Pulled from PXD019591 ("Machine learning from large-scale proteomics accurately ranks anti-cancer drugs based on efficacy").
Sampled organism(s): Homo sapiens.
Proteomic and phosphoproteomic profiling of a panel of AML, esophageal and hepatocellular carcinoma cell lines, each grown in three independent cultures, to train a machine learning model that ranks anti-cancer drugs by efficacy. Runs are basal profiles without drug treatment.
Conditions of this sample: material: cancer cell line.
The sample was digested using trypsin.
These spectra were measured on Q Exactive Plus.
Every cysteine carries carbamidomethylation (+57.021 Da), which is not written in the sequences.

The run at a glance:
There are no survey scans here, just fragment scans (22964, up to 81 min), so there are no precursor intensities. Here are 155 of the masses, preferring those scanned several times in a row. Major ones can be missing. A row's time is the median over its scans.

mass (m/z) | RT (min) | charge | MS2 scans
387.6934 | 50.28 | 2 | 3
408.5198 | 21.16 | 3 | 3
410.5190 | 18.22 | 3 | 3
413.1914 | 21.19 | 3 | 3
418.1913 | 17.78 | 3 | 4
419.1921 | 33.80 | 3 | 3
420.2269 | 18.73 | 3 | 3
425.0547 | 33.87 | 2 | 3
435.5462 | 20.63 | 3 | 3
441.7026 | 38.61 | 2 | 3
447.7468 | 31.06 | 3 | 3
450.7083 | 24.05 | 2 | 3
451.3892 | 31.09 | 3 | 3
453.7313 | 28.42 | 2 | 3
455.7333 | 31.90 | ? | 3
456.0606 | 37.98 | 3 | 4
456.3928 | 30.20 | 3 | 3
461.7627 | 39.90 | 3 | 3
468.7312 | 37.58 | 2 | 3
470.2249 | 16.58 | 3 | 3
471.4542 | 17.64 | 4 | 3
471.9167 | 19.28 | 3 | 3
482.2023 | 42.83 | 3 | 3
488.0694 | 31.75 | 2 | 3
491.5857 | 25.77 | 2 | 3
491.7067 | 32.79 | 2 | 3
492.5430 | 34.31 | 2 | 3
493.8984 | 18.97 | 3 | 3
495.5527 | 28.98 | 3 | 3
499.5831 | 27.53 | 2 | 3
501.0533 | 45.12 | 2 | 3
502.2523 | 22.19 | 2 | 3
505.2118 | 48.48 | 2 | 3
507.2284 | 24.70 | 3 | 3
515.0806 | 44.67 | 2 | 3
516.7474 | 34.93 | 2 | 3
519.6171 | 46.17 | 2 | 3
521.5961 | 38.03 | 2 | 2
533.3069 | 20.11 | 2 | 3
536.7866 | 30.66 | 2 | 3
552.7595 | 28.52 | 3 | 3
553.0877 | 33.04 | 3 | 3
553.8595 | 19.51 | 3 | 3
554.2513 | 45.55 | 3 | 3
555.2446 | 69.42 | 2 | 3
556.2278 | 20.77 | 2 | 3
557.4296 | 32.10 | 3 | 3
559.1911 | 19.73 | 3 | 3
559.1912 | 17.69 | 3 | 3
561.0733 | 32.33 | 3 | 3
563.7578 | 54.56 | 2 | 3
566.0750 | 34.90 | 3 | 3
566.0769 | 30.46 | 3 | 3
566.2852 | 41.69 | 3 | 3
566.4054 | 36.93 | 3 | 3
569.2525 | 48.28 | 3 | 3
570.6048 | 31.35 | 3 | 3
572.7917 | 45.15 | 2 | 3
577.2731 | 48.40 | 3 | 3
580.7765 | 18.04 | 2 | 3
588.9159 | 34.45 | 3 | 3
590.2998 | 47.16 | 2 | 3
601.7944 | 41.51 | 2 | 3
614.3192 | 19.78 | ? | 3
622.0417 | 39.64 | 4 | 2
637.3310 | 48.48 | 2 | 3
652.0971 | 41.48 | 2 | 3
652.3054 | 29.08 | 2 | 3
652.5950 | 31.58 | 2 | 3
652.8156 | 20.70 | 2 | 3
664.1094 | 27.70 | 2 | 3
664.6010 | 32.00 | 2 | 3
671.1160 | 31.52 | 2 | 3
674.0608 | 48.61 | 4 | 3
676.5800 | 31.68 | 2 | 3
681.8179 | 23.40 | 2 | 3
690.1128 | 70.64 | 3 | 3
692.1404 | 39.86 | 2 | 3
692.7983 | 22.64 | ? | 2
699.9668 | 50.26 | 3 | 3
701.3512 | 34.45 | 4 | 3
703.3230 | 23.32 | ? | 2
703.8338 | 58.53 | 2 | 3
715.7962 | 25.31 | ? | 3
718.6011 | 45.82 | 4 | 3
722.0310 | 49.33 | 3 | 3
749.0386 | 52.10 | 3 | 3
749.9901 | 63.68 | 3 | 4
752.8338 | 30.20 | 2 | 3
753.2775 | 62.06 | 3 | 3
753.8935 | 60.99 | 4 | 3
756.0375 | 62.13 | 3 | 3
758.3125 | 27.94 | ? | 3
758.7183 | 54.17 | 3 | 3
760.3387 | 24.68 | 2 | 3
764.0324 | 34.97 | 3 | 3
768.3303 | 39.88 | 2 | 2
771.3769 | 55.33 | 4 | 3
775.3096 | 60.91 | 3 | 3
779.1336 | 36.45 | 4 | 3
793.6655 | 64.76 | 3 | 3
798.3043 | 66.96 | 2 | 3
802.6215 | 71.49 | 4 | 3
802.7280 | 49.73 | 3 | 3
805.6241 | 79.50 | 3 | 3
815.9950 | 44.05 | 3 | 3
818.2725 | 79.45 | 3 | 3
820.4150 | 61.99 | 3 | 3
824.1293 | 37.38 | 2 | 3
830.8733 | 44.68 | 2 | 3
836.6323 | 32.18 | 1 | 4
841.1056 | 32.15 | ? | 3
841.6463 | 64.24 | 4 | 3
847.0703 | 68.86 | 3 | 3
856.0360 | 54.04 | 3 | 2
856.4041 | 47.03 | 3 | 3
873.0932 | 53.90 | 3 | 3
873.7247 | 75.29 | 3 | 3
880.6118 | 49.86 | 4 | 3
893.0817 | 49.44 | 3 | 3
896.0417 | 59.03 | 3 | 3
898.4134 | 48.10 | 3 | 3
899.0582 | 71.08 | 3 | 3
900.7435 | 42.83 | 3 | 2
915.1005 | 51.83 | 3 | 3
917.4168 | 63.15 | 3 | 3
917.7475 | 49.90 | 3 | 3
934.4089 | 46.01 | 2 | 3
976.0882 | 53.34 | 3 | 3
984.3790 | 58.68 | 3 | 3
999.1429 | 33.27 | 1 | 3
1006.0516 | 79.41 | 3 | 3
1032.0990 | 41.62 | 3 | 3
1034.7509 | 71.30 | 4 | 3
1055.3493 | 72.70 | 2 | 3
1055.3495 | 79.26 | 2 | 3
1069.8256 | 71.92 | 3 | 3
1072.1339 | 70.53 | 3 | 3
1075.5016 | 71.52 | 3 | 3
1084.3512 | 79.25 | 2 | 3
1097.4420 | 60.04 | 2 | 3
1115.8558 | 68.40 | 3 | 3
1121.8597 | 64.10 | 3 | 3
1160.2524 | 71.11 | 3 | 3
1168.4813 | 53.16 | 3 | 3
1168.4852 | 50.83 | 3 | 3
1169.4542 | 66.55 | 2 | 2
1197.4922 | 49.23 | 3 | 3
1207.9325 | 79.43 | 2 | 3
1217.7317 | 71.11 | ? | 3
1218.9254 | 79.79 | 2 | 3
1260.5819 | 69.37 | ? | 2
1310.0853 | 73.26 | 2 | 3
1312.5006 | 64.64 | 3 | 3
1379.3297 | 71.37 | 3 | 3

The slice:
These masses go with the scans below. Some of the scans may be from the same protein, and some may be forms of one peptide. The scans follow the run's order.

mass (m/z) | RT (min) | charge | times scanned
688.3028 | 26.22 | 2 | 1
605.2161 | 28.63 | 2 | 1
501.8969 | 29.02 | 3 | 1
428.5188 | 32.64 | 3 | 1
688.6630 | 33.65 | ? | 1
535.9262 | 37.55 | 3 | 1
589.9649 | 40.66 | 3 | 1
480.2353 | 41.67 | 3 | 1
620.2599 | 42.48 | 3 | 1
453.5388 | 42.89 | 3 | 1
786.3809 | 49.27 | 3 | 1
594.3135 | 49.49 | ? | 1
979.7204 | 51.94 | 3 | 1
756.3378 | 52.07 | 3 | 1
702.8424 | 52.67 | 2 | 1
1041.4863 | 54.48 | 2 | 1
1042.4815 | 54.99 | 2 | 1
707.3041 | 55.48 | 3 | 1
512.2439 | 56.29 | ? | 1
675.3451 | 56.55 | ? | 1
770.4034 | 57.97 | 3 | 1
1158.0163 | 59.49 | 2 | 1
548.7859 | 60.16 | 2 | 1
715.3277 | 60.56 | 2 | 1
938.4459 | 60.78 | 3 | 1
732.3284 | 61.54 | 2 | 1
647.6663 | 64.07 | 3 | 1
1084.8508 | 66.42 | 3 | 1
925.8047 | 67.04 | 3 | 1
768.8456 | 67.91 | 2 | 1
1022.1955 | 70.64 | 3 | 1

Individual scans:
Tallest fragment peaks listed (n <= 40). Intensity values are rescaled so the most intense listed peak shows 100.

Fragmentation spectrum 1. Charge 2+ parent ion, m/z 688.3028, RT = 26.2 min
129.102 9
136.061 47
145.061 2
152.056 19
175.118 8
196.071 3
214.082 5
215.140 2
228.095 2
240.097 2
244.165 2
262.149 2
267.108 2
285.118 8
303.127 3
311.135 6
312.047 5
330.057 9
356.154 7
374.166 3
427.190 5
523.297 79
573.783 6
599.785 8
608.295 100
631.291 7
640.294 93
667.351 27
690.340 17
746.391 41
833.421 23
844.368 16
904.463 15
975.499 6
Best candidate: GSSAAASPGS[Phospho]PPPGR
Posterior probability: 95%
Fragment annotation: y5 = 523.297 | y8-H3PO4 = 746.391 | y9-H3PO4 = 833.421 | y8 = 844.368 | y10-H3PO4 = 904.463 | y1 = 175.118 | b4-H2O = 285.118 | b5-H2O = 356.154 | y11-H3PO4 = 975.499 | b6-H2O = 427.190 | b3-H2O = 214.082 | b4 = 303.127 | b5 = 374.166 | b2 = 145.061

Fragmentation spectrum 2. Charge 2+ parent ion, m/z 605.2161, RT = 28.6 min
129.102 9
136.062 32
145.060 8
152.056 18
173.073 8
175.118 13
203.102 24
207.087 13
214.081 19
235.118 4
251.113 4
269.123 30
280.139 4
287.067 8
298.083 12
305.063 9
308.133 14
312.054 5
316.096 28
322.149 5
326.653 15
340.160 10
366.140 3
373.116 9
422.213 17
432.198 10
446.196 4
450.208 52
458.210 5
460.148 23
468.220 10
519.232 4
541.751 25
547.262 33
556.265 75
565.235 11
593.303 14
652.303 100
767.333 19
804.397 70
Best candidate: SGS[Phospho]MDPSGAHPS
Posterior probability: 90%
Not ruled out: S[Phospho]GSMDPSGAHPS (prob. 10%)
Localization is not certain.
Fragment annotation for the leading candidate: y7 = 652.303 | y5-H2O = 450.208 | internal PSGAHP = 547.262 | y6-H2O²⁺ = 269.123 | y2 = 203.102 | b5-H3PO4 = 460.148 | y8 = 767.333 | b3-H3PO4 = 214.081 | y7²⁺ = 326.653 | y5 = 468.220 | y3 = 340.160 | b2 = 145.060 | b3 = 312.054 | y3-H2O = 322.149 | internal HP = 235.118

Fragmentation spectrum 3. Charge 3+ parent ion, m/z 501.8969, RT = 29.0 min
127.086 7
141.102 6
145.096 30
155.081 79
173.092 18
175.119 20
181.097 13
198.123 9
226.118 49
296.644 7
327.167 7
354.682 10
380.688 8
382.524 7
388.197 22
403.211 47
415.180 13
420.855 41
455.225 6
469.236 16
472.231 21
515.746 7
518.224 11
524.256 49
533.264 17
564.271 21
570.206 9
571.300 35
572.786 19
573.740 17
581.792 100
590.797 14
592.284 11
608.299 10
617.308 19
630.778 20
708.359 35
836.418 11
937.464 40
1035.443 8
Best candidate: ATAPQTQHVS[Phospho]PMR
Posterior probability: 99%
Fragment annotation: y10-H3PO4²⁺ = 581.792 | b2-H2O = 155.081 | b3-H2O = 226.118 | y3 = 403.211 | y10³⁺ = 420.855 | y8-H3PO4 = 937.464 | y6-H3PO4 = 708.359 | y5-H3PO4 = 571.300 | a2 = 145.096 | y4-H3PO4 = 472.231 | y10²⁺ = 630.778 | y1 = 175.119 | y11-H3PO4²⁺ = 617.308 | b2 = 173.092 | y9-NH3²⁺ = 573.740 | y9-H3PO4²⁺ = 533.264 | b5 = 469.236 | y7-H3PO4 = 836.418 | internal PQTQH = 592.284 | y8²⁺ = 518.224 | y6-H3PO4²⁺ = 354.682 | y4 = 570.206 | y8 = 1035.443 | internal PQT = 327.167 | internal PQTQ = 455.225

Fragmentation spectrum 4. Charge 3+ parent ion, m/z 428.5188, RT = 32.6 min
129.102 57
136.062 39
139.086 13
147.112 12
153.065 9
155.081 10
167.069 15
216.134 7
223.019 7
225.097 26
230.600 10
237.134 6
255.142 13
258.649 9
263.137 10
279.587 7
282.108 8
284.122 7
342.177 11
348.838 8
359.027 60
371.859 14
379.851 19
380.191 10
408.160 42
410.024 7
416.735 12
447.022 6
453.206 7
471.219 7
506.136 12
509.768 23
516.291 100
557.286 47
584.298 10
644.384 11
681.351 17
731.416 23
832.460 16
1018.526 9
Best candidate: HSS[Phospho]NPPLESHV
Posterior probability: 95%
Fragment annotation: b4-H3PO4 = 408.160 | b2 = 225.097 | y6 = 681.351 | y2 = 255.142 | b4 = 506.136 | y3 = 342.177 | y5 = 584.298 | y4 = 471.219 | y4-H2O = 453.206 | y2-H2O = 237.134

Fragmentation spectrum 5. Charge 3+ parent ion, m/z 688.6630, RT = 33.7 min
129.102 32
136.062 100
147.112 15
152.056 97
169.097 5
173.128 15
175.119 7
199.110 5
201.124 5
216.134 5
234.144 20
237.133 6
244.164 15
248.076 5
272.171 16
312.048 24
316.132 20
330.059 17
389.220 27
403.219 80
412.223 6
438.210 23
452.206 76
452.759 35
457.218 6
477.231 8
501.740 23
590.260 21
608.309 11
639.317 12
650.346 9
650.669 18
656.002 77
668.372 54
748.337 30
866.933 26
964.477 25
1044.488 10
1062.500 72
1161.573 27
Best candidate: RLS[Phospho]ESLHVVDENKNESK
Posterior probability: 55%
Not ruled out: RLSES[Phospho]LHVVDENKNESK (prob. 35%)
Localization is not certain.
Fragment annotation for the leading candidate: b7-H3PO4²⁺ = 403.219 | parent-H3PO4³⁺ = 656.002 | b7²⁺ = 452.206 | y9 = 1062.500 | b6-H3PO4 = 668.372 | y1-H2O = 129.102 | b6-H2O = 748.337 | y10 = 1161.573 | b15-H3PO4²⁺ = 866.933 | b8²⁺ = 501.740 | y2 = 234.144 | y1 = 147.112 | internal SL-CO = 173.128 | y9-H2O = 1044.488 | y4 = 477.231 | internal HV = 237.133 | y2-H2O = 216.134 | internal SL = 201.124

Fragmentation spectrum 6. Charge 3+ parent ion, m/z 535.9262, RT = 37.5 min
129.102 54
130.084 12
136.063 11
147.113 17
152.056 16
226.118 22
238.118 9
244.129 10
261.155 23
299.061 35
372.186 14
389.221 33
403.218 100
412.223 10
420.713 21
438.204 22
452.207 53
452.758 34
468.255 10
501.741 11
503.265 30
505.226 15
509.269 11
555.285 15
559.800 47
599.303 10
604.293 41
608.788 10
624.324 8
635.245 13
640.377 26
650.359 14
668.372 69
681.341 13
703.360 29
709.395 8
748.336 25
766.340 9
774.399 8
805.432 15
Best candidate: RLS[Phospho]ESLHVVDENK
Posterior probability: 90%
Not ruled out: RLSES[Phospho]LHVVDENK (prob. 10%)
Localization is not certain.
Fragment annotation for the leading candidate: b7-H3PO4²⁺ = 403.218 | b6-H3PO4 = 668.372 | y1-H2O = 129.102 | b7²⁺ = 452.207 | b10-H3PO4²⁺ = 559.800 | y5 = 604.293 | parent-H3PO4³⁺ = 503.265 | y6 = 703.360 | b6-H2O = 748.336 | y2 = 261.155 | y7²⁺ = 420.713 | y1 = 147.113 | y4 = 505.226 | b5-H3PO4 = 555.285 | b7-H3PO4 = 805.432 | y3-H2O = 372.186 | b12-H3PO4²⁺ = 681.341 | y1-NH3 = 130.084 | b8²⁺ = 501.741 | b10²⁺ = 608.788 | y2-NH3 = 244.129 | b4-H3PO4 = 468.255 | b11-H3PO4²⁺ = 624.324

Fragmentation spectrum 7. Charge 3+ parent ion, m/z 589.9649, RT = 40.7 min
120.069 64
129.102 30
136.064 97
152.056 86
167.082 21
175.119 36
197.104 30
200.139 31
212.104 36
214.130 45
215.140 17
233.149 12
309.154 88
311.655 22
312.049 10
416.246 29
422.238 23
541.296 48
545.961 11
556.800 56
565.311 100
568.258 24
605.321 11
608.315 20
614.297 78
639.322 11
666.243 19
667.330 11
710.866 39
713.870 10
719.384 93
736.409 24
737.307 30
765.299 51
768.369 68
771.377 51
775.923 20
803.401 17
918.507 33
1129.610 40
Best candidate: GRPPAEKLS[Phospho]PNPPNLT
Posterior probability: 90%
Fragment annotation: b11-H3PO4²⁺ = 565.311 | b7-NH3 = 719.384 | internal PNP = 309.154 | b11²⁺ = 614.297 | b14²⁺ = 768.369 | y5 = 541.296 | b2 = 214.130 | b11-H3PO4 = 1129.610 | internal PN = 212.104 | b9-H3PO4 = 918.507 | b2-NH3 = 197.104 | b8-H2O²⁺ = 416.246 | b7 = 736.409 | internal PPNL = 422.238 | b15-H3PO4²⁺ = 775.923 | b6 = 608.315 | y2-H2O = 215.140 | y2 = 233.149

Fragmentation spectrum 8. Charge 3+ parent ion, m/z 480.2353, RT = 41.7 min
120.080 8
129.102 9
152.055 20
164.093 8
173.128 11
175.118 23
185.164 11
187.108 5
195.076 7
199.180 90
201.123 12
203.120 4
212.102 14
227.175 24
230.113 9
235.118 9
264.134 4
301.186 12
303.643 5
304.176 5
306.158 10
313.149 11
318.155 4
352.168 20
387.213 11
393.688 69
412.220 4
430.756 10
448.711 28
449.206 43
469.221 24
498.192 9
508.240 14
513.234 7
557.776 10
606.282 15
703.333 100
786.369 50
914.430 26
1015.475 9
Best candidate: LIVTQT[Phospho]PHYMR
Posterior probability: 99%
Fragment annotation: y5 = 703.333 | a2 = 199.180 | y6-H3PO4²⁺ = 393.688 | y6-H3PO4 = 786.369 | y7-H3PO4 = 914.430 | y3 = 469.221 | b2 = 227.175 | y1 = 175.118 | y5²⁺ = 352.168 | y4 = 606.282 | internal TQ-H2O = 212.102 | y8-H3PO4²⁺ = 508.240 | internal VT = 201.123 | internal VT-CO = 173.128 | y9-H3PO4²⁺ = 557.776 | y2 = 306.158 | y8-H3PO4 = 1015.475 | y7-NH3²⁺ = 498.192 | internal TQ = 230.113 | internal PH = 235.118 | y4²⁺ = 303.643

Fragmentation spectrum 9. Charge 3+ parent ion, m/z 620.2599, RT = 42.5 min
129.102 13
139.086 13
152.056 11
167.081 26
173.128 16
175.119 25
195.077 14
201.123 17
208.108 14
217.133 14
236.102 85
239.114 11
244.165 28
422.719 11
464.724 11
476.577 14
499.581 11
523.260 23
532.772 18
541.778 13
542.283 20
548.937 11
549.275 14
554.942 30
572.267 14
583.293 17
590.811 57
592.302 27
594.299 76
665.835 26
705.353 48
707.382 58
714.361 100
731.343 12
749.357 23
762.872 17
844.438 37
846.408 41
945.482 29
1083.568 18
Best candidate: S[Phospho]PS[Phospho]PFTHTHLAQGYR
Posterior probability: 99%
Fragment annotation: y12²⁺ = 714.361 | y5 = 594.299 | y6 = 707.382 | y12-H2O²⁺ = 705.353 | y7 = 844.438 | y8 = 945.482 | y10²⁺ = 592.302 | b2-H3PO4 = 167.081 | y11²⁺ = 665.835 | y1 = 175.119 | y4 = 523.260 | y9-H2O²⁺ = 532.772 | y10-H2O²⁺ = 583.293 | y12³⁺ = 476.577 | y9²⁺ = 541.778 | internal TH = 239.114

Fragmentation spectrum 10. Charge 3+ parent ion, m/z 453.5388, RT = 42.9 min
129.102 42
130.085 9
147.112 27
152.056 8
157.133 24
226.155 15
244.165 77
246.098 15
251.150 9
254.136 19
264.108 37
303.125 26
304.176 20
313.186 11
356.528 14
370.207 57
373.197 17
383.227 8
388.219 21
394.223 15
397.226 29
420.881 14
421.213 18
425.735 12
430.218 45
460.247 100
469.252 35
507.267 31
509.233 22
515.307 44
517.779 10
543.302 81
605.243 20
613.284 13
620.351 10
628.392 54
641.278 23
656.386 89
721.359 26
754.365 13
Best candidate: RFS[Phospho]GLLHGS[Phospho]PK
Posterior probability: 99%
Fragment annotation: b6-H3PO4 = 656.386 | b5-H3PO4 = 543.302 | y2 = 244.165 | y4-H3PO4 = 370.207 | b4-H3PO4 = 430.218 | y1-H2O = 129.102 | y5-H3PO4 = 507.267 | b7-H3PO4²⁺ = 397.226 | y1 = 147.112 | y5²⁺ = 303.125 | b5 = 641.278 | b9-H3PO4²⁺ = 509.233 | y5 = 605.243 | b2 = 304.176 | y5-H3PO4²⁺ = 254.136 | parent-H3PO4³⁺ isotope = 421.213 | b3-H3PO4 = 373.197 | y2-H2O = 226.155 | parent-H3PO4³⁺ = 420.881 | a5 = 613.284 | b6 = 754.365 | b8-H3PO4²⁺ = 425.735 | y3-H3PO4 = 313.186 | y6-H3PO4 = 620.351 | y1-NH3 = 130.085 | internal LH = 251.150

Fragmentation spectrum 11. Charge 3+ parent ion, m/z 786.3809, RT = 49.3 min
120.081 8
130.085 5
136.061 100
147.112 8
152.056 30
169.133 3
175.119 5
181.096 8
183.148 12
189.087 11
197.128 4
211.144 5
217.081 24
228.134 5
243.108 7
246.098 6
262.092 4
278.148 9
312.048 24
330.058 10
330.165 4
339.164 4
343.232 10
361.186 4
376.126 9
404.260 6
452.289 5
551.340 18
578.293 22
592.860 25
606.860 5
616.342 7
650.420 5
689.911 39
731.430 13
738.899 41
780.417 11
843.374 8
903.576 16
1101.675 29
Best candidate: SEINQQT[Phospho]PPT[Phospho]PTPRPPLPVK
Posterior probability: 99%
Fragment annotation: y13²⁺ = 738.899 | y13-H3PO4²⁺ = 689.911 | y10 = 1101.675 | y11-H3PO4²⁺ = 592.860 | b2 = 217.081 | y10²⁺ = 551.340 | y8 = 903.576 | internal PL-CO = 183.148 | y14-H3PO4²⁺ = 780.417 | a2 = 189.087 | y3 = 343.232 | internal T[Phospho]PP = 376.126 | y1 = 147.112 | internal NQ = 243.108 | y8²⁺ = 452.289 | y6 = 650.420 | y1-NH3 = 130.085 | internal PL = 211.144 | internal IN = 228.134 | b3 = 330.165 | internal PV = 197.128 | internal PV-CO = 169.133

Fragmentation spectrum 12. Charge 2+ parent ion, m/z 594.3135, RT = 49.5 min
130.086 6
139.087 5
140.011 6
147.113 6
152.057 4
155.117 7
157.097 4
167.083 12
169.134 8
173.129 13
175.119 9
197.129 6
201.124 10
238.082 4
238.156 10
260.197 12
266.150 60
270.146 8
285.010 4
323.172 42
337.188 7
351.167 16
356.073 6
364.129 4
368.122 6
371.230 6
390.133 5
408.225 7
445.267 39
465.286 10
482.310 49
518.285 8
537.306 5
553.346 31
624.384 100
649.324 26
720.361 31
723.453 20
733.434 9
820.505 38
Best candidate: SLS[Phospho]PVAAPPLR
Posterior probability: 99%
Fragment annotation: y6 = 624.384 | internal APP = 266.150 | y4 = 482.310 | y9-H3PO4²⁺ = 445.267 | y8 = 820.505 | y5 = 553.346 | y7 = 723.453 | a2 = 173.129 | b2 = 201.124 | y4-NH3 = 465.286 | y1 = 175.119 | b3-H3PO4 = 270.146 | internal PV-CO = 169.134 | internal AAPP = 337.188 | internal PV = 197.129 | b3 = 368.122 | b6-H3PO4 = 537.306 | internal S[Phospho]PV = 364.129

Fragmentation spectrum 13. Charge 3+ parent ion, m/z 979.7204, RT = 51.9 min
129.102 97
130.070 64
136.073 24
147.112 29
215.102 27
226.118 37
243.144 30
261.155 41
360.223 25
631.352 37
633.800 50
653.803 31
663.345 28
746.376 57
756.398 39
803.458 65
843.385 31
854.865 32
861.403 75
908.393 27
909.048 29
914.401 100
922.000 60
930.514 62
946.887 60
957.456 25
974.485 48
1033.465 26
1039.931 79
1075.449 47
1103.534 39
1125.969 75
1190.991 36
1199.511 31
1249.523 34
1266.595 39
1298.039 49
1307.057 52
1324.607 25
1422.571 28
Best candidate: KNTFTAWS[Phospho]DEES[Phospho]DYEIDDRDVNK
Posterior probability: 90%
Fragment annotation: y1-H2O = 129.102 | y7 = 861.403 | y6 = 746.376 | y10²⁺ = 633.800 | y8 = 974.485 | y2 = 261.155 | y9 = 1103.534 | y10 = 1266.595 | y5 = 631.352 | b2-NH3 = 226.118 | y14-H3PO4²⁺ = 854.865 | y7-H2O = 843.385 | b2 = 243.144 | y1 = 147.112 | b6 = 663.345 | b9-H3PO4 = 1033.465 | y8-NH3 = 957.456 | y3 = 360.223 | Y immonium = 136.073

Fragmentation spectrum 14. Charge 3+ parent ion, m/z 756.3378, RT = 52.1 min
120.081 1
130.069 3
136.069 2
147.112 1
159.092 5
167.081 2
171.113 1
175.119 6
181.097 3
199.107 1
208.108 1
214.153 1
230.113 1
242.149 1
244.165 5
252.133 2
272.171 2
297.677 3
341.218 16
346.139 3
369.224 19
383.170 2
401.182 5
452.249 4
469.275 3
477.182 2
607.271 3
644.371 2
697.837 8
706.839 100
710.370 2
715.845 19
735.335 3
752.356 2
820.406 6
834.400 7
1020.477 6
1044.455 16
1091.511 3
Best candidate: QTLS[Phospho]PDQQPTAWSYDQPPK
Posterior probability: 95%
Fragment annotation: y3 = 341.218 | y7 = 834.400 | y8 = 1020.477 | W immonium = 159.092 | y2 = 244.165 | y4-NH3 = 452.249 | y9 = 1091.511 | y4 = 469.275 | b7-H3PO4 = 752.356 | y1 = 147.112 | b2 = 230.113 | y3²⁺ = 171.113

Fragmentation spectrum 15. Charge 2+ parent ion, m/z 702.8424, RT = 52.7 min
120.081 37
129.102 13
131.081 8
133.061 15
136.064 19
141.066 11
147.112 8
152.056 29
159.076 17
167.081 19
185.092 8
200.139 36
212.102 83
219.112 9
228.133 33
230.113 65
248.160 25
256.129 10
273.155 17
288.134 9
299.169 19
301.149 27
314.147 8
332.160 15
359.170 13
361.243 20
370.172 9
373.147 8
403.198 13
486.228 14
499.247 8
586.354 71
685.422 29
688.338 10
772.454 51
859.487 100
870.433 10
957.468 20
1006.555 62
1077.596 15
Best candidate: ASAAFSSVGS[Phospho]VITK
Posterior probability: 99%
Fragment annotation: y9-H3PO4 = 859.487 | b3-H2O = 212.102 | y6-H3PO4 = 586.354 | b3 = 230.113 | y10-H3PO4 = 1006.555 | y8-H3PO4 = 772.454 | F immonium = 120.081 | y7-H3PO4 = 685.422 | b4 = 301.149 | y2 = 248.160 | y9 = 957.468 | y3 = 361.243 | a4 = 273.155 | b2 = 159.076 | y11-H3PO4 = 1077.596 | y1-H2O = 129.102 | b2-H2O = 141.066 | y8 = 870.433 | internal AF = 219.112 | y1 = 147.112 | a2 = 131.081

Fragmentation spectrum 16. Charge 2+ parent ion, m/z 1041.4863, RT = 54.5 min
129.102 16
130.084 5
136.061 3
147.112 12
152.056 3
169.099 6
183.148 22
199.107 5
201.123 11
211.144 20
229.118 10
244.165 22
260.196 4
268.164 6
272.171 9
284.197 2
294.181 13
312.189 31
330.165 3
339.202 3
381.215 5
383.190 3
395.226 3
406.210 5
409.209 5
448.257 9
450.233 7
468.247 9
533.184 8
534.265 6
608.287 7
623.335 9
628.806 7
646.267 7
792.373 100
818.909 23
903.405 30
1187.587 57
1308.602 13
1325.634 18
Best candidate: EVTPLTSS[Phospho]PGIQPSCGMIK
Posterior probability: 90%
Not ruled out: EVTPLT[Phospho]SSPGIQPSCGMIK (prob. 5%)
Localization is not certain.
Fragment annotation for the leading candidate: y7 = 792.373 | y11 = 1187.587 | internal TPL = 312.189 | y8-NH3 = 903.405 | internal PL-CO = 183.148 | internal PL = 211.144 | y1-H2O = 129.102 | internal TPL-H2O = 294.181 | y1 = 147.112 | a2 = 201.123 | b2 = 229.118 | b6-H2O = 623.335 | y4 = 448.257 | internal PSCGM = 533.184 | internal PSCGMI = 646.267 | y12-H3PO4²⁺ = 628.806 | y5 = 608.287 | internal PGI = 268.164 | b4-H2O = 409.209 | internal TP = 199.107 | y1-NH3 = 130.084 | y2 = 260.196 | internal IQP = 339.202 | b3 = 330.165

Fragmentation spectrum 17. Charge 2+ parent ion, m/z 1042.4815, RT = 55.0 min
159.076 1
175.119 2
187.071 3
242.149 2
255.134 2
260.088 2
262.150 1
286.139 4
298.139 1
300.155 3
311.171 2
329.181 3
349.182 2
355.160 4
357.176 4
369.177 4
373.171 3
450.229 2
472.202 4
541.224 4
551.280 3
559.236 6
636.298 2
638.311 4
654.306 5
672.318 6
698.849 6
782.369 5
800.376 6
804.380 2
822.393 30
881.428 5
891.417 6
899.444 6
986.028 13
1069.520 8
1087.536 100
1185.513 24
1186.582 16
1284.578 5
Best candidate: DALGDSLQVPVS[Phospho]PSSTTSSR
Posterior probability: 99%
Fragment annotation: y11-H3PO4 = 1087.536 | y8 = 822.393 | y11 = 1185.513 | b8 = 800.376 | y9-H3PO4 = 891.417 | b9 = 899.444 | b7 = 672.318 | b6 = 559.236 | b7-H2O = 654.306 | b9-H2O = 881.428 | b8-H2O = 782.369 | y12 = 1284.578 | b6-H2O = 541.224 | b4 = 357.176 | internal LGD = 286.139 | b5 = 472.202 | y6 = 638.311 | y5 = 551.280 | internal LGDS = 373.171 | b3 = 300.155 | a4 = 329.181 | b2 = 187.071 | y1 = 175.119 | y4 = 450.229 | y3 = 349.182 | y8-H2O = 804.380 | internal GDS = 260.088 | internal LQ = 242.149 | y2 = 262.150 | a2 = 159.076

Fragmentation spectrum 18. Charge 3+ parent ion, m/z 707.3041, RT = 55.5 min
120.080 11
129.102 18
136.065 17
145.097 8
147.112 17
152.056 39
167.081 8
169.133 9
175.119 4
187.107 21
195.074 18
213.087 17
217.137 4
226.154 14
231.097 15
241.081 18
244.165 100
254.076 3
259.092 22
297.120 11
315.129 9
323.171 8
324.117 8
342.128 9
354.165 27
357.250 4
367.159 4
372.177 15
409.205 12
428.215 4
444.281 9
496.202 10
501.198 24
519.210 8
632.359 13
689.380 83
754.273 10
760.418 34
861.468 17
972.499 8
Best candidate: EELM[Oxidation]SS[Phospho]DLEETAGSTSIPK
Posterior probability: 75%
Not ruled out: EELM[Oxidation]S[Phospho]SDLEETAGSTSIPK (prob. 20%)
Localization is not certain.
Fragment annotation for the leading candidate: y2 = 244.165 | y7 = 689.380 | y8 = 760.418 | b3-H2O = 354.165 | b4-H2O = 501.198 | b2 = 259.092 | y1-H2O = 129.102 | b2-H2O = 241.081 | y9 = 861.468 | y1 = 147.112 | b3 = 372.177 | a2 = 231.097 | y2-H2O = 226.154 | y6 = 632.359 | y4 = 444.281 | y10-H2O = 972.499 | b4 = 519.210 | y3 = 357.250

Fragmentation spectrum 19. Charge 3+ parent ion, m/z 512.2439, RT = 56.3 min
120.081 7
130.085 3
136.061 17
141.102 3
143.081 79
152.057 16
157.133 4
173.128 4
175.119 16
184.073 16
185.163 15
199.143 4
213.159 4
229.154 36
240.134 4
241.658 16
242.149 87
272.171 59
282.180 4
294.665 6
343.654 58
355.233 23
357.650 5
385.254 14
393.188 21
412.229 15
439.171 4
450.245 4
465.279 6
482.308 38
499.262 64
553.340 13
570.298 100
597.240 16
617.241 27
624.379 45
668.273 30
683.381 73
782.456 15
Against scan 12, the neutral mass is about 347.10 Da heavier. Shared peaks include scan 12's y1, y4, y5 and y6.
Best candidate: [Gln->pyro-Glu]-QRS[Phospho]LS[Phospho]PVAAPPLR
Posterior probability: 99%
Fragment annotation: y6 = 624.379 | y4 = 482.308 | b5-H3PO4 = 617.241 | y1 = 175.119 | y4²⁺ = 241.658 | y3 = 385.254 | y5 = 553.340 | y4-NH3 = 465.279 | b6-H3PO4²⁺ = 357.650 | b4-H3PO4 = 450.245

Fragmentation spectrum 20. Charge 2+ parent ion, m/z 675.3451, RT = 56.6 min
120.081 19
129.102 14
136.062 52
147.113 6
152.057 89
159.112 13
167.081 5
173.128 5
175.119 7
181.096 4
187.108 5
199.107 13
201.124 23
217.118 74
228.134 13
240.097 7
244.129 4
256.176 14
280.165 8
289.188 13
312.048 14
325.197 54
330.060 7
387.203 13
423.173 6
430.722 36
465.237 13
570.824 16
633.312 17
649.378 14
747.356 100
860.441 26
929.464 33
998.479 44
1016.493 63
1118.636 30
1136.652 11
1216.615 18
Best candidate: RVS[Phospho]PLNLSSVTP
Posterior probability: 99%
Fragment annotation: b6 = 747.356 | y2 = 217.118 | b9-H2O = 1016.493 | b3-H3PO4 = 325.197 | b7²⁺ = 430.722 | b8-H2O = 929.464 | b7 = 860.441 | internal LS = 201.124 | b11-H2O = 1216.615 | b5 = 633.312 | b6-H3PO4 = 649.378 | b2 = 256.176 | internal LN = 228.134 | internal SV-CO = 159.112 | b8-H2O²⁺ = 465.237 | y2-H2O = 199.107 | b11-H3PO4 = 1136.652 | b3 = 423.173 | internal SV = 187.108 | internal LS-CO = 173.128

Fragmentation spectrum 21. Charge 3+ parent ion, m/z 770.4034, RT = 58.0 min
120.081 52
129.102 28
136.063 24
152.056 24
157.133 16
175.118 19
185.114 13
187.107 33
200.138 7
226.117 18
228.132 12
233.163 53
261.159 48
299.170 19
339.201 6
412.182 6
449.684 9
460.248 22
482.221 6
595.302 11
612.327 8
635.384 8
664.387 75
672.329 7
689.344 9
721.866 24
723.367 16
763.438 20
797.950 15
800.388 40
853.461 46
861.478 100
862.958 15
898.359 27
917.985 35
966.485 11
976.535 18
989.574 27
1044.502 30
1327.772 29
Best candidate: IFVQES[Phospho]PTPQIKPEYLALR
Posterior probability: 90%
Fragment annotation: y7 = 861.478 | y11²⁺ = 664.387 | a2 = 233.163 | F immonium = 120.081 | b2 = 261.159 | y11 = 1327.772 | y8 = 989.574 | y13²⁺ = 763.438 | y1 = 175.118 | internal PQ = 226.117 | y14-H3PO4²⁺ = 797.950 | internal VQ = 228.132 | y16-H2O²⁺ = 966.485 | y5 = 635.384 | internal VQ-CO = 200.138 | internal PQI = 339.201

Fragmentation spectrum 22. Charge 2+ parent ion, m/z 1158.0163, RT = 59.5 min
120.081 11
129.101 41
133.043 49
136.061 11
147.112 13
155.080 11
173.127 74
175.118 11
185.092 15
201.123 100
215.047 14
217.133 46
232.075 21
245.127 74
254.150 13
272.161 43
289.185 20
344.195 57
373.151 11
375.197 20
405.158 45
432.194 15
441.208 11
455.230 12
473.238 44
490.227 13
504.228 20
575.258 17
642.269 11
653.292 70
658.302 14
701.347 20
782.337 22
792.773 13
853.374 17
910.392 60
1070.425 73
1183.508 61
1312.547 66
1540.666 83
Best candidate: SIACPFVEVEICGAEYDNNK
Posterior probability: 99%
Fragment annotation: b2 = 201.123 | y13 = 1540.666 | a2 = 173.127 | internal PF = 245.127 | y9 = 1070.425 | y5 = 653.292 | y11 = 1312.547 | y10 = 1183.508 | y8 = 910.392 | internal PFV = 344.195 | C(cam) immonium = 133.043 | internal PF-CO = 217.133 | internal CPF = 405.158 | internal PFVE = 473.238 | b3 = 272.161 | y1-H2O = 129.101 | y6 = 782.337 | internal AC = 232.075 | internal CPFV = 504.228 | y3 = 375.197 | y7 = 853.374 | b4 = 432.194 | b6-H2O = 658.302 | y1 = 147.112 | y4 = 490.227 | b3-H2O = 254.150 | F immonium = 120.081

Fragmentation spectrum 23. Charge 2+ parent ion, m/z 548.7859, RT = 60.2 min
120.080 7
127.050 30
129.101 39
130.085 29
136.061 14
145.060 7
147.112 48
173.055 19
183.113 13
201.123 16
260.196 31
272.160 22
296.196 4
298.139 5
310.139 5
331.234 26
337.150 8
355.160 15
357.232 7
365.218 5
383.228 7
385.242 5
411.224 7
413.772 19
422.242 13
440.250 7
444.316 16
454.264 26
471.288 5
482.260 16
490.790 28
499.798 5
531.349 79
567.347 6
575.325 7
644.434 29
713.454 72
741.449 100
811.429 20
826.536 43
Best candidate: GDLS[Phospho]LSLALK
Posterior probability: 99%
Fragment annotation: y5 = 531.349 | y7-H3PO4 = 713.454 | y1 = 147.112 | y8-H3PO4 = 826.536 | y1-H2O = 129.101 | y2 = 260.196 | y6 = 644.434 | y1-NH3 = 130.085 | y3 = 331.234 | internal SLA = 272.160 | y7 = 811.429 | b2 = 173.055 | y8-H3PO4²⁺ = 413.772 | internal LS = 201.123 | y4 = 444.316 | b4-H3PO4 = 355.160 | internal LS-H2O = 183.113 | y7-H3PO4²⁺ = 357.232 | a2 = 145.060 | parent-H3PO4²⁺ = 499.798 | y9-H3PO4²⁺ = 471.288 | internal LSLA = 385.242

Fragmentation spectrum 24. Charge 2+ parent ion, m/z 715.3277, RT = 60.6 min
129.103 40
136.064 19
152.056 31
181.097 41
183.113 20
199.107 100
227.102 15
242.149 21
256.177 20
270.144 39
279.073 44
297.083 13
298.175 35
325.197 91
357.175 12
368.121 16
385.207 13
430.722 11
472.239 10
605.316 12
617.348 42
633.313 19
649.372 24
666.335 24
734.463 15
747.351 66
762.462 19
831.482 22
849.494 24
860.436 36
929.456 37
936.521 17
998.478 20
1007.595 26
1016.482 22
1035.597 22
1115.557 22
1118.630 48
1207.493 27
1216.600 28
Relative to scan 20, the neutral mass is about 79.97 Da heavier. The peaks in common include scan 20's b2, b5, b6, b7 and b7²⁺. Moved by the same mass: scan 20's y2 to 297.083.
Best candidate: RVS[Phospho]PLNLSSVT[Phospho]P
Posterior probability: 99%
Fragment annotation: y2-H3PO4 = 199.107 | b3-H3PO4 = 325.197 | b6 = 747.351 | y2-H2O = 279.073 | b8-H2O = 929.456 | b7 = 860.436 | y3-H3PO4 = 298.175 | b11-H3PO4 = 1216.600 | parent-H3PO4²⁺ = 666.335 | b8-H3PO4 = 849.494 | b6-H3PO4 = 649.372 | b10-H2O = 1115.557 | b10-H3PO4 = 1035.597 | b9-H2O = 1016.482 | b2 = 256.177 | b7-H3PO4 = 762.462 | b5 = 633.313 | b9-H3PO4 = 936.521 | internal SVT[Phospho] = 368.121 | y4-H3PO4 = 385.207 | y2 = 297.083 | a5 = 605.316 | b7²⁺ = 430.722 | y5-H3PO4 = 472.239

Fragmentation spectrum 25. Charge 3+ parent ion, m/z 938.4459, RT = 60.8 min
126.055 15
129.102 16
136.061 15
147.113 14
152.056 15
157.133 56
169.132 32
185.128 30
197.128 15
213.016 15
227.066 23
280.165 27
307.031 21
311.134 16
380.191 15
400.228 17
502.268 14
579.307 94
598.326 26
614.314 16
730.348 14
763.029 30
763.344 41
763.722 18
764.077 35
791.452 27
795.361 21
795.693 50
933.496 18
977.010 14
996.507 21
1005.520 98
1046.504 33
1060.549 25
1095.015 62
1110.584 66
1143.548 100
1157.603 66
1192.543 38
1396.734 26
Best candidate: AIGS[Phospho]SPLGS[Phospho]GEGLLGLSPGPN[Deamidated]GHSHLLK
Posterior probability: 25%
Not ruled out: another sequence or form (prob. 75%)
Fragment annotation: y21-H3PO4²⁺ = 1005.520 | y11²⁺ = 579.307 | y23-H3PO4²⁺ = 1110.584 | y11 = 1157.603 | a2 = 157.133 | b8 = 763.344 | b2 = 185.128 | y7 = 791.452 | y14-H2O = 1396.734 | y10 = 1060.549 | y19-H2O²⁺ = 933.496 | y1-H2O = 129.102 | y12-NH3²⁺ = 614.314 | y9²⁺ = 502.268 | y20-H3PO4²⁺ = 977.010 | y1 = 147.113

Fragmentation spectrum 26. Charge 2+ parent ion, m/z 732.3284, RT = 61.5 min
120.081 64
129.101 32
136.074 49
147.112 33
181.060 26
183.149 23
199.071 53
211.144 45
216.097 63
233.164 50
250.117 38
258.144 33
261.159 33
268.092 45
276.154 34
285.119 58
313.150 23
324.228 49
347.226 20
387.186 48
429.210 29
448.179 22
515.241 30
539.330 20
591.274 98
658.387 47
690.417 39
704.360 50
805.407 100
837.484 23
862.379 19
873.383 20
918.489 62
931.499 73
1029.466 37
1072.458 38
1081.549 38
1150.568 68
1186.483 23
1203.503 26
Best candidate: SQS[Phospho]YLTLWEEK
Posterior probability: 99%
Fragment annotation: y6 = 805.407 | y4 = 591.274 | y9-H3PO4 = 1150.568 | b2 = 216.097 | y7 = 918.489 | b3-H3PO4 = 285.119 | b2-NH3 = 199.071 | y5 = 704.360 | Y immonium = 136.074 | y3-H2O = 387.186 | y8 = 1081.549 | y2 = 276.154 | y2-H2O = 258.144 | y1 = 147.112 | y1-H2O = 129.101 | internal LWE = 429.210 | b4-H3PO4 = 448.179 | b7 = 873.383

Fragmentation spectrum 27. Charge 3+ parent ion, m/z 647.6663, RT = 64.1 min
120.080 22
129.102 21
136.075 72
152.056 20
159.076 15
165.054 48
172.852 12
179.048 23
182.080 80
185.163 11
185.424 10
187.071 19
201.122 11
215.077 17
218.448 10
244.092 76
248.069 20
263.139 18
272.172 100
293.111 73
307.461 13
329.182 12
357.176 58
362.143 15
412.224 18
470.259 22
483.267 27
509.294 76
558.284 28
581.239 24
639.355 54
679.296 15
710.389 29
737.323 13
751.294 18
Best candidate: DAGLLVEQPPLAGVAAS[Phospho]PR
Posterior probability: 99%
Fragment annotation: y2 = 272.172 | b3 = 244.092 | y11-H3PO4²⁺ = 509.294 | b4 = 357.176 | y7-H3PO4 = 639.355 | y8-H3PO4 = 710.389 | y11²⁺ = 558.284 | y5-H3PO4 = 483.267 | y5 = 581.239 | b5 = 470.259 | b2 = 187.071 | y4-H3PO4 = 412.224 | a2 = 159.076 | y7 = 737.323 | a4 = 329.182

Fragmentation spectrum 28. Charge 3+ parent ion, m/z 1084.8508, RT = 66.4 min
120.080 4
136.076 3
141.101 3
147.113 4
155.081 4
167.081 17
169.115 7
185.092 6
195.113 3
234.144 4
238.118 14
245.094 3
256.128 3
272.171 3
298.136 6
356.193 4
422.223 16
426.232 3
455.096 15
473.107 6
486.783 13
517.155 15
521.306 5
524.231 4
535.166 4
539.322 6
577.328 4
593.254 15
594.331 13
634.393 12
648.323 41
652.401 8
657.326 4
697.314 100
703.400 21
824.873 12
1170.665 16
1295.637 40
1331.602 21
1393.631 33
Best candidate: ATGPVLISTADFEGPM[Oxidation]PSAPPEAES[Phospho]PLASTSK isolated at M+1
Posterior probability: 90%
Fragment annotation: y13²⁺ = 697.314 | y13-H3PO4²⁺ = 648.323 | y13-H3PO4 = 1295.637 | y13 = 1393.631 | y7 = 703.400 | internal PS-H2O = 167.081 | y4 = 422.223 | internal TGP-H2O = 238.118 | y16²⁺ = 824.873 | b7-H2O = 634.393 | b7 = 652.401 | internal PEA = 298.136 | b6 = 539.322 | internal PS = 185.092 | b6-H2O = 521.306 | y1 = 147.113 | b2-H2O = 155.081 | y2 = 234.144 | F immonium = 120.080 | internal PPEAE = 524.231 | internal PM[Oxidation] = 245.094 | internal TGP = 256.128 | internal PP = 195.113 | b5 = 426.232

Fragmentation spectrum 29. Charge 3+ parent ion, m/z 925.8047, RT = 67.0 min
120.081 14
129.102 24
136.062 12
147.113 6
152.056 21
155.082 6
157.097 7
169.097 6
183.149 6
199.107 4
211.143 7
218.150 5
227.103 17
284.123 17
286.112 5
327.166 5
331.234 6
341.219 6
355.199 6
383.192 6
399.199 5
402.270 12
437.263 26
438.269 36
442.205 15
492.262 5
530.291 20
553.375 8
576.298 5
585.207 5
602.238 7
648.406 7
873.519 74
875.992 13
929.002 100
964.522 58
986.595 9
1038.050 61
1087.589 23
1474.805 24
Best candidate: [Carbamyl]-LGNNCVFAPADVTSEKDVQTALALAK
Posterior probability: 35%
Not ruled out: another sequence or form (prob. 65%)
Fragment annotation: y18²⁺ = 929.002 | y20²⁺ = 1038.050 | y19²⁺ = 964.522 | y14 = 1474.805 | a1 = 129.102 | y21²⁺ = 1087.589 | internal PAD = 284.123 | b4 = 442.205 | F immonium = 120.081 | y4 = 402.270 | b5 = 602.238 | b1 = 157.097 | y3 = 331.234 | y1 = 147.113 | internal AP = 169.097 | internal PADV = 383.192 | internal GNN = 286.112 | b5-NH3 = 585.207 | y2 = 218.150

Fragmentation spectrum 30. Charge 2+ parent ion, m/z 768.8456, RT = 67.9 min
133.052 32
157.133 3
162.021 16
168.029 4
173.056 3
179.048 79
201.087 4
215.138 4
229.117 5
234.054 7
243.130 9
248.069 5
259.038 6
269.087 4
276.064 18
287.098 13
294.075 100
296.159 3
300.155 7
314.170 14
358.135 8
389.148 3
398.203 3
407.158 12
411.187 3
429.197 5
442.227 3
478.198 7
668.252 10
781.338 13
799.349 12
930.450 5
Best candidate: DGNASGTTLLEALDC
Posterior probability: 99%
Fragment annotation: y2 = 294.075 | y1 = 179.048 | y2-H2O = 276.064 | internal LEA = 314.170 | b3 = 287.098 | y3 = 407.158 | b9-H2O = 799.349 | b4 = 358.135 | y4 = 478.198 | internal ALD = 300.155 | b10 = 930.450 | internal LD = 229.117 | internal EALD = 429.197 | b3-H2O = 269.087 | internal EA = 201.087 | internal TL = 215.138 | y3-H2O = 389.148 | b2 = 173.056 | internal LEA-H2O = 296.159

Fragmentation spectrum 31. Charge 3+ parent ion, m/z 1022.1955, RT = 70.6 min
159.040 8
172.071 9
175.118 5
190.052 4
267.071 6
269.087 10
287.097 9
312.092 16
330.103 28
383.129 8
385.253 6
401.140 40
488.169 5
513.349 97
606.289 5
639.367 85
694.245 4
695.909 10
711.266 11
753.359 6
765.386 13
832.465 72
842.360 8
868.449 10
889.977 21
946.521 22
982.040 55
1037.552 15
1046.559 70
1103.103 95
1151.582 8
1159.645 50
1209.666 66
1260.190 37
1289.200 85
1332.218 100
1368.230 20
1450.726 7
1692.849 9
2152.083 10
Best candidate: [Carbamyl]-DGNASGTTLLEALDCILPPTRPTDKPLR
Posterior probability: 85%
Not ruled out: another sequence or form (prob. 15%)
Fragment annotation: y4 = 513.349 | y19²⁺ = 1103.103 | y23²⁺ = 1289.200 | y11²⁺ = 639.367 | y14²⁺ = 832.465 | y18²⁺ = 1046.559 | y17²⁺ = 982.040 | y20²⁺ = 1159.645 | b4 = 401.140 | b3 = 330.103 | y16²⁺ = 946.521 | y15²⁺ = 889.977 | y25²⁺ = 1368.230 | b3-H2O = 312.092 | y18-H2O²⁺ = 1037.552 | y12²⁺ = 695.909 | internal GN = 172.071 | b1 = 159.040 | b4-H2O = 383.129 | b9-H2O = 842.360 | y3 = 385.253 | y1 = 175.118 | b5 = 488.169

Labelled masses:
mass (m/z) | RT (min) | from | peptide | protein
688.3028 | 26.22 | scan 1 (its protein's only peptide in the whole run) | GSSAAASPGS[Phospho]PPPGR | STK32C (rests on one peptide)
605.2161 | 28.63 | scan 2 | SGS[Phospho]MDPSGAHPS (site uncertain) | KHDRBS1
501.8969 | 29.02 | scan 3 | ATAPQTQHVS[Phospho]PMR | EEF1D
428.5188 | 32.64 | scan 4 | HSS[Phospho]NPPLESHV | LARP1
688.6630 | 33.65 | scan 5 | RLS[Phospho]ESLHVVDENKNESK (site uncertain) | BOD1L1
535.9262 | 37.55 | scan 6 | RLS[Phospho]ESLHVVDENK (site uncertain) | BOD1L1
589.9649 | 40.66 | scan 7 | GRPPAEKLS[Phospho]PNPPNLT | SMARCA4
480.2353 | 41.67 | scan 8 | LIVTQT[Phospho]PHYMR | LARP1
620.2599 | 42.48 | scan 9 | S[Phospho]PS[Phospho]PFTHTHLAQGYR | BRCA1
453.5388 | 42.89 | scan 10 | RFS[Phospho]GLLHGS[Phospho]PK | PSTPIP1
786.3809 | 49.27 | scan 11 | SEINQQT[Phospho]PPT[Phospho]PTPRPPLPVK | INPP5D
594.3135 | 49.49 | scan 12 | SLS[Phospho]PVAAPPLR | RBM15B
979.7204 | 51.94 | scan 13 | KNTFTAWS[Phospho]DEES[Phospho]DYEIDDRDVNK | LARP1
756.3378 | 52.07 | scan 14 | QTLS[Phospho]PDQQPTAWSYDQPPK | INPP5D
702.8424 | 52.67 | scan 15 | ASAAFSSVGS[Phospho]VITK | TPD52
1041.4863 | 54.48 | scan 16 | EVTPLTSS[Phospho]PGIQPSCGMIK (site uncertain) | PSTPIP1
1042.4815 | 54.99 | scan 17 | DALGDSLQVPVS[Phospho]PSSTTSSR | PALM2AKAP2
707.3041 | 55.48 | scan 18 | EELM[Oxidation]SS[Phospho]DLEETAGSTSIPK (site uncertain) | NOP56
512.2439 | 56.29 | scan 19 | [Gln->pyro-Glu]-QRS[Phospho]LS[Phospho]PVAAPPLR | RBM15B
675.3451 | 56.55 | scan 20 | RVS[Phospho]PLNLSSVTP | CDC23
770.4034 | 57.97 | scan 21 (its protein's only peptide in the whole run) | IFVQES[Phospho]PTPQIKPEYLALR | NOL9 (rests on one peptide)
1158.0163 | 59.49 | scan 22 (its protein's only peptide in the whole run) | SIACPFVEVEICGAEYDNNK | PLCG2 (rests on one peptide)
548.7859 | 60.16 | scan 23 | GDLS[Phospho]LSLALK | LAT2
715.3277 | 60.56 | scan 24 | RVS[Phospho]PLNLSSVT[Phospho]P | CDC23
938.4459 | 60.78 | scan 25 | AIGS[Phospho]SPLGS[Phospho]GEGLLGLSPGPN[Deamidated]GHSHLLK (only a guess) | RAVER1 (or a close relative), if the peptide is right
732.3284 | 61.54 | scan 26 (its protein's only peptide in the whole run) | SQS[Phospho]YLTLWEEK | PDZD7 (rests on one peptide)
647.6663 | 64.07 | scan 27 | DAGLLVEQPPLAGVAAS[Phospho]PR | NFATC2
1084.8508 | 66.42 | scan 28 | ATGPVLISTADFEGPM[Oxidation]PSAPPEAES[Phospho]PLASTSK isolated at M+1 | BOD1L1
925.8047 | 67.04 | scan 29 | [Carbamyl]-LGNNCVFAPADVTSEKDVQTALALAK (only a guess) | HSD17B10, if the peptide is right
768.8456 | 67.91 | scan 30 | DGNASGTTLLEALDC | EEF1A1 (or a close relative)
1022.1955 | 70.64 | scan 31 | [Carbamyl]-DGNASGTTLLEALDCILPPTRPTDKPLR | EEF1A1 (or a close relative)

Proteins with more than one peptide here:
- Scans 4, 8 and 13: 3 peptides of La-related protein 1 (LARP1, Q6PKG0). These scans cover residues 620-642, 644-654 and 822-832 of its 1096 residues.
- Scans 5, 6 and 28: 3 peptides of Biorientation of chromosomes in cell division protein 1-like 1 (BOD1L1, Q8NFC6). These scans cover residues 633-649 and 2179-2210 of its 3051 residues.
- Scans 10 and 16: 2 peptides of Proline-serine-threonine phosphatase-interacting protein 1 (PSTPIP1, O43586). These scans cover residues 291-320 of its 416 residues.
- Scans 11 and 14: 2 peptides of Phosphatidylinositol 3,4,5-trisphosphate 5-phosphatase 1 (INPP5D, Q92835). These scans cover residues 931-949 and 1127-1146 of its 1189 residues.
- Scans 12 and 19: 2 peptides of Putative RNA-binding protein 15B (RBM15B, Q8NDT2). These scans cover residues 263-275 of its 890 residues.
- Scans 30 and 31: 2 peptides of Elongation factor 1-alpha 1 (EEF1A1, P68104). These scans cover residues 220-247 of its 462 residues. Each could also come from a close relative.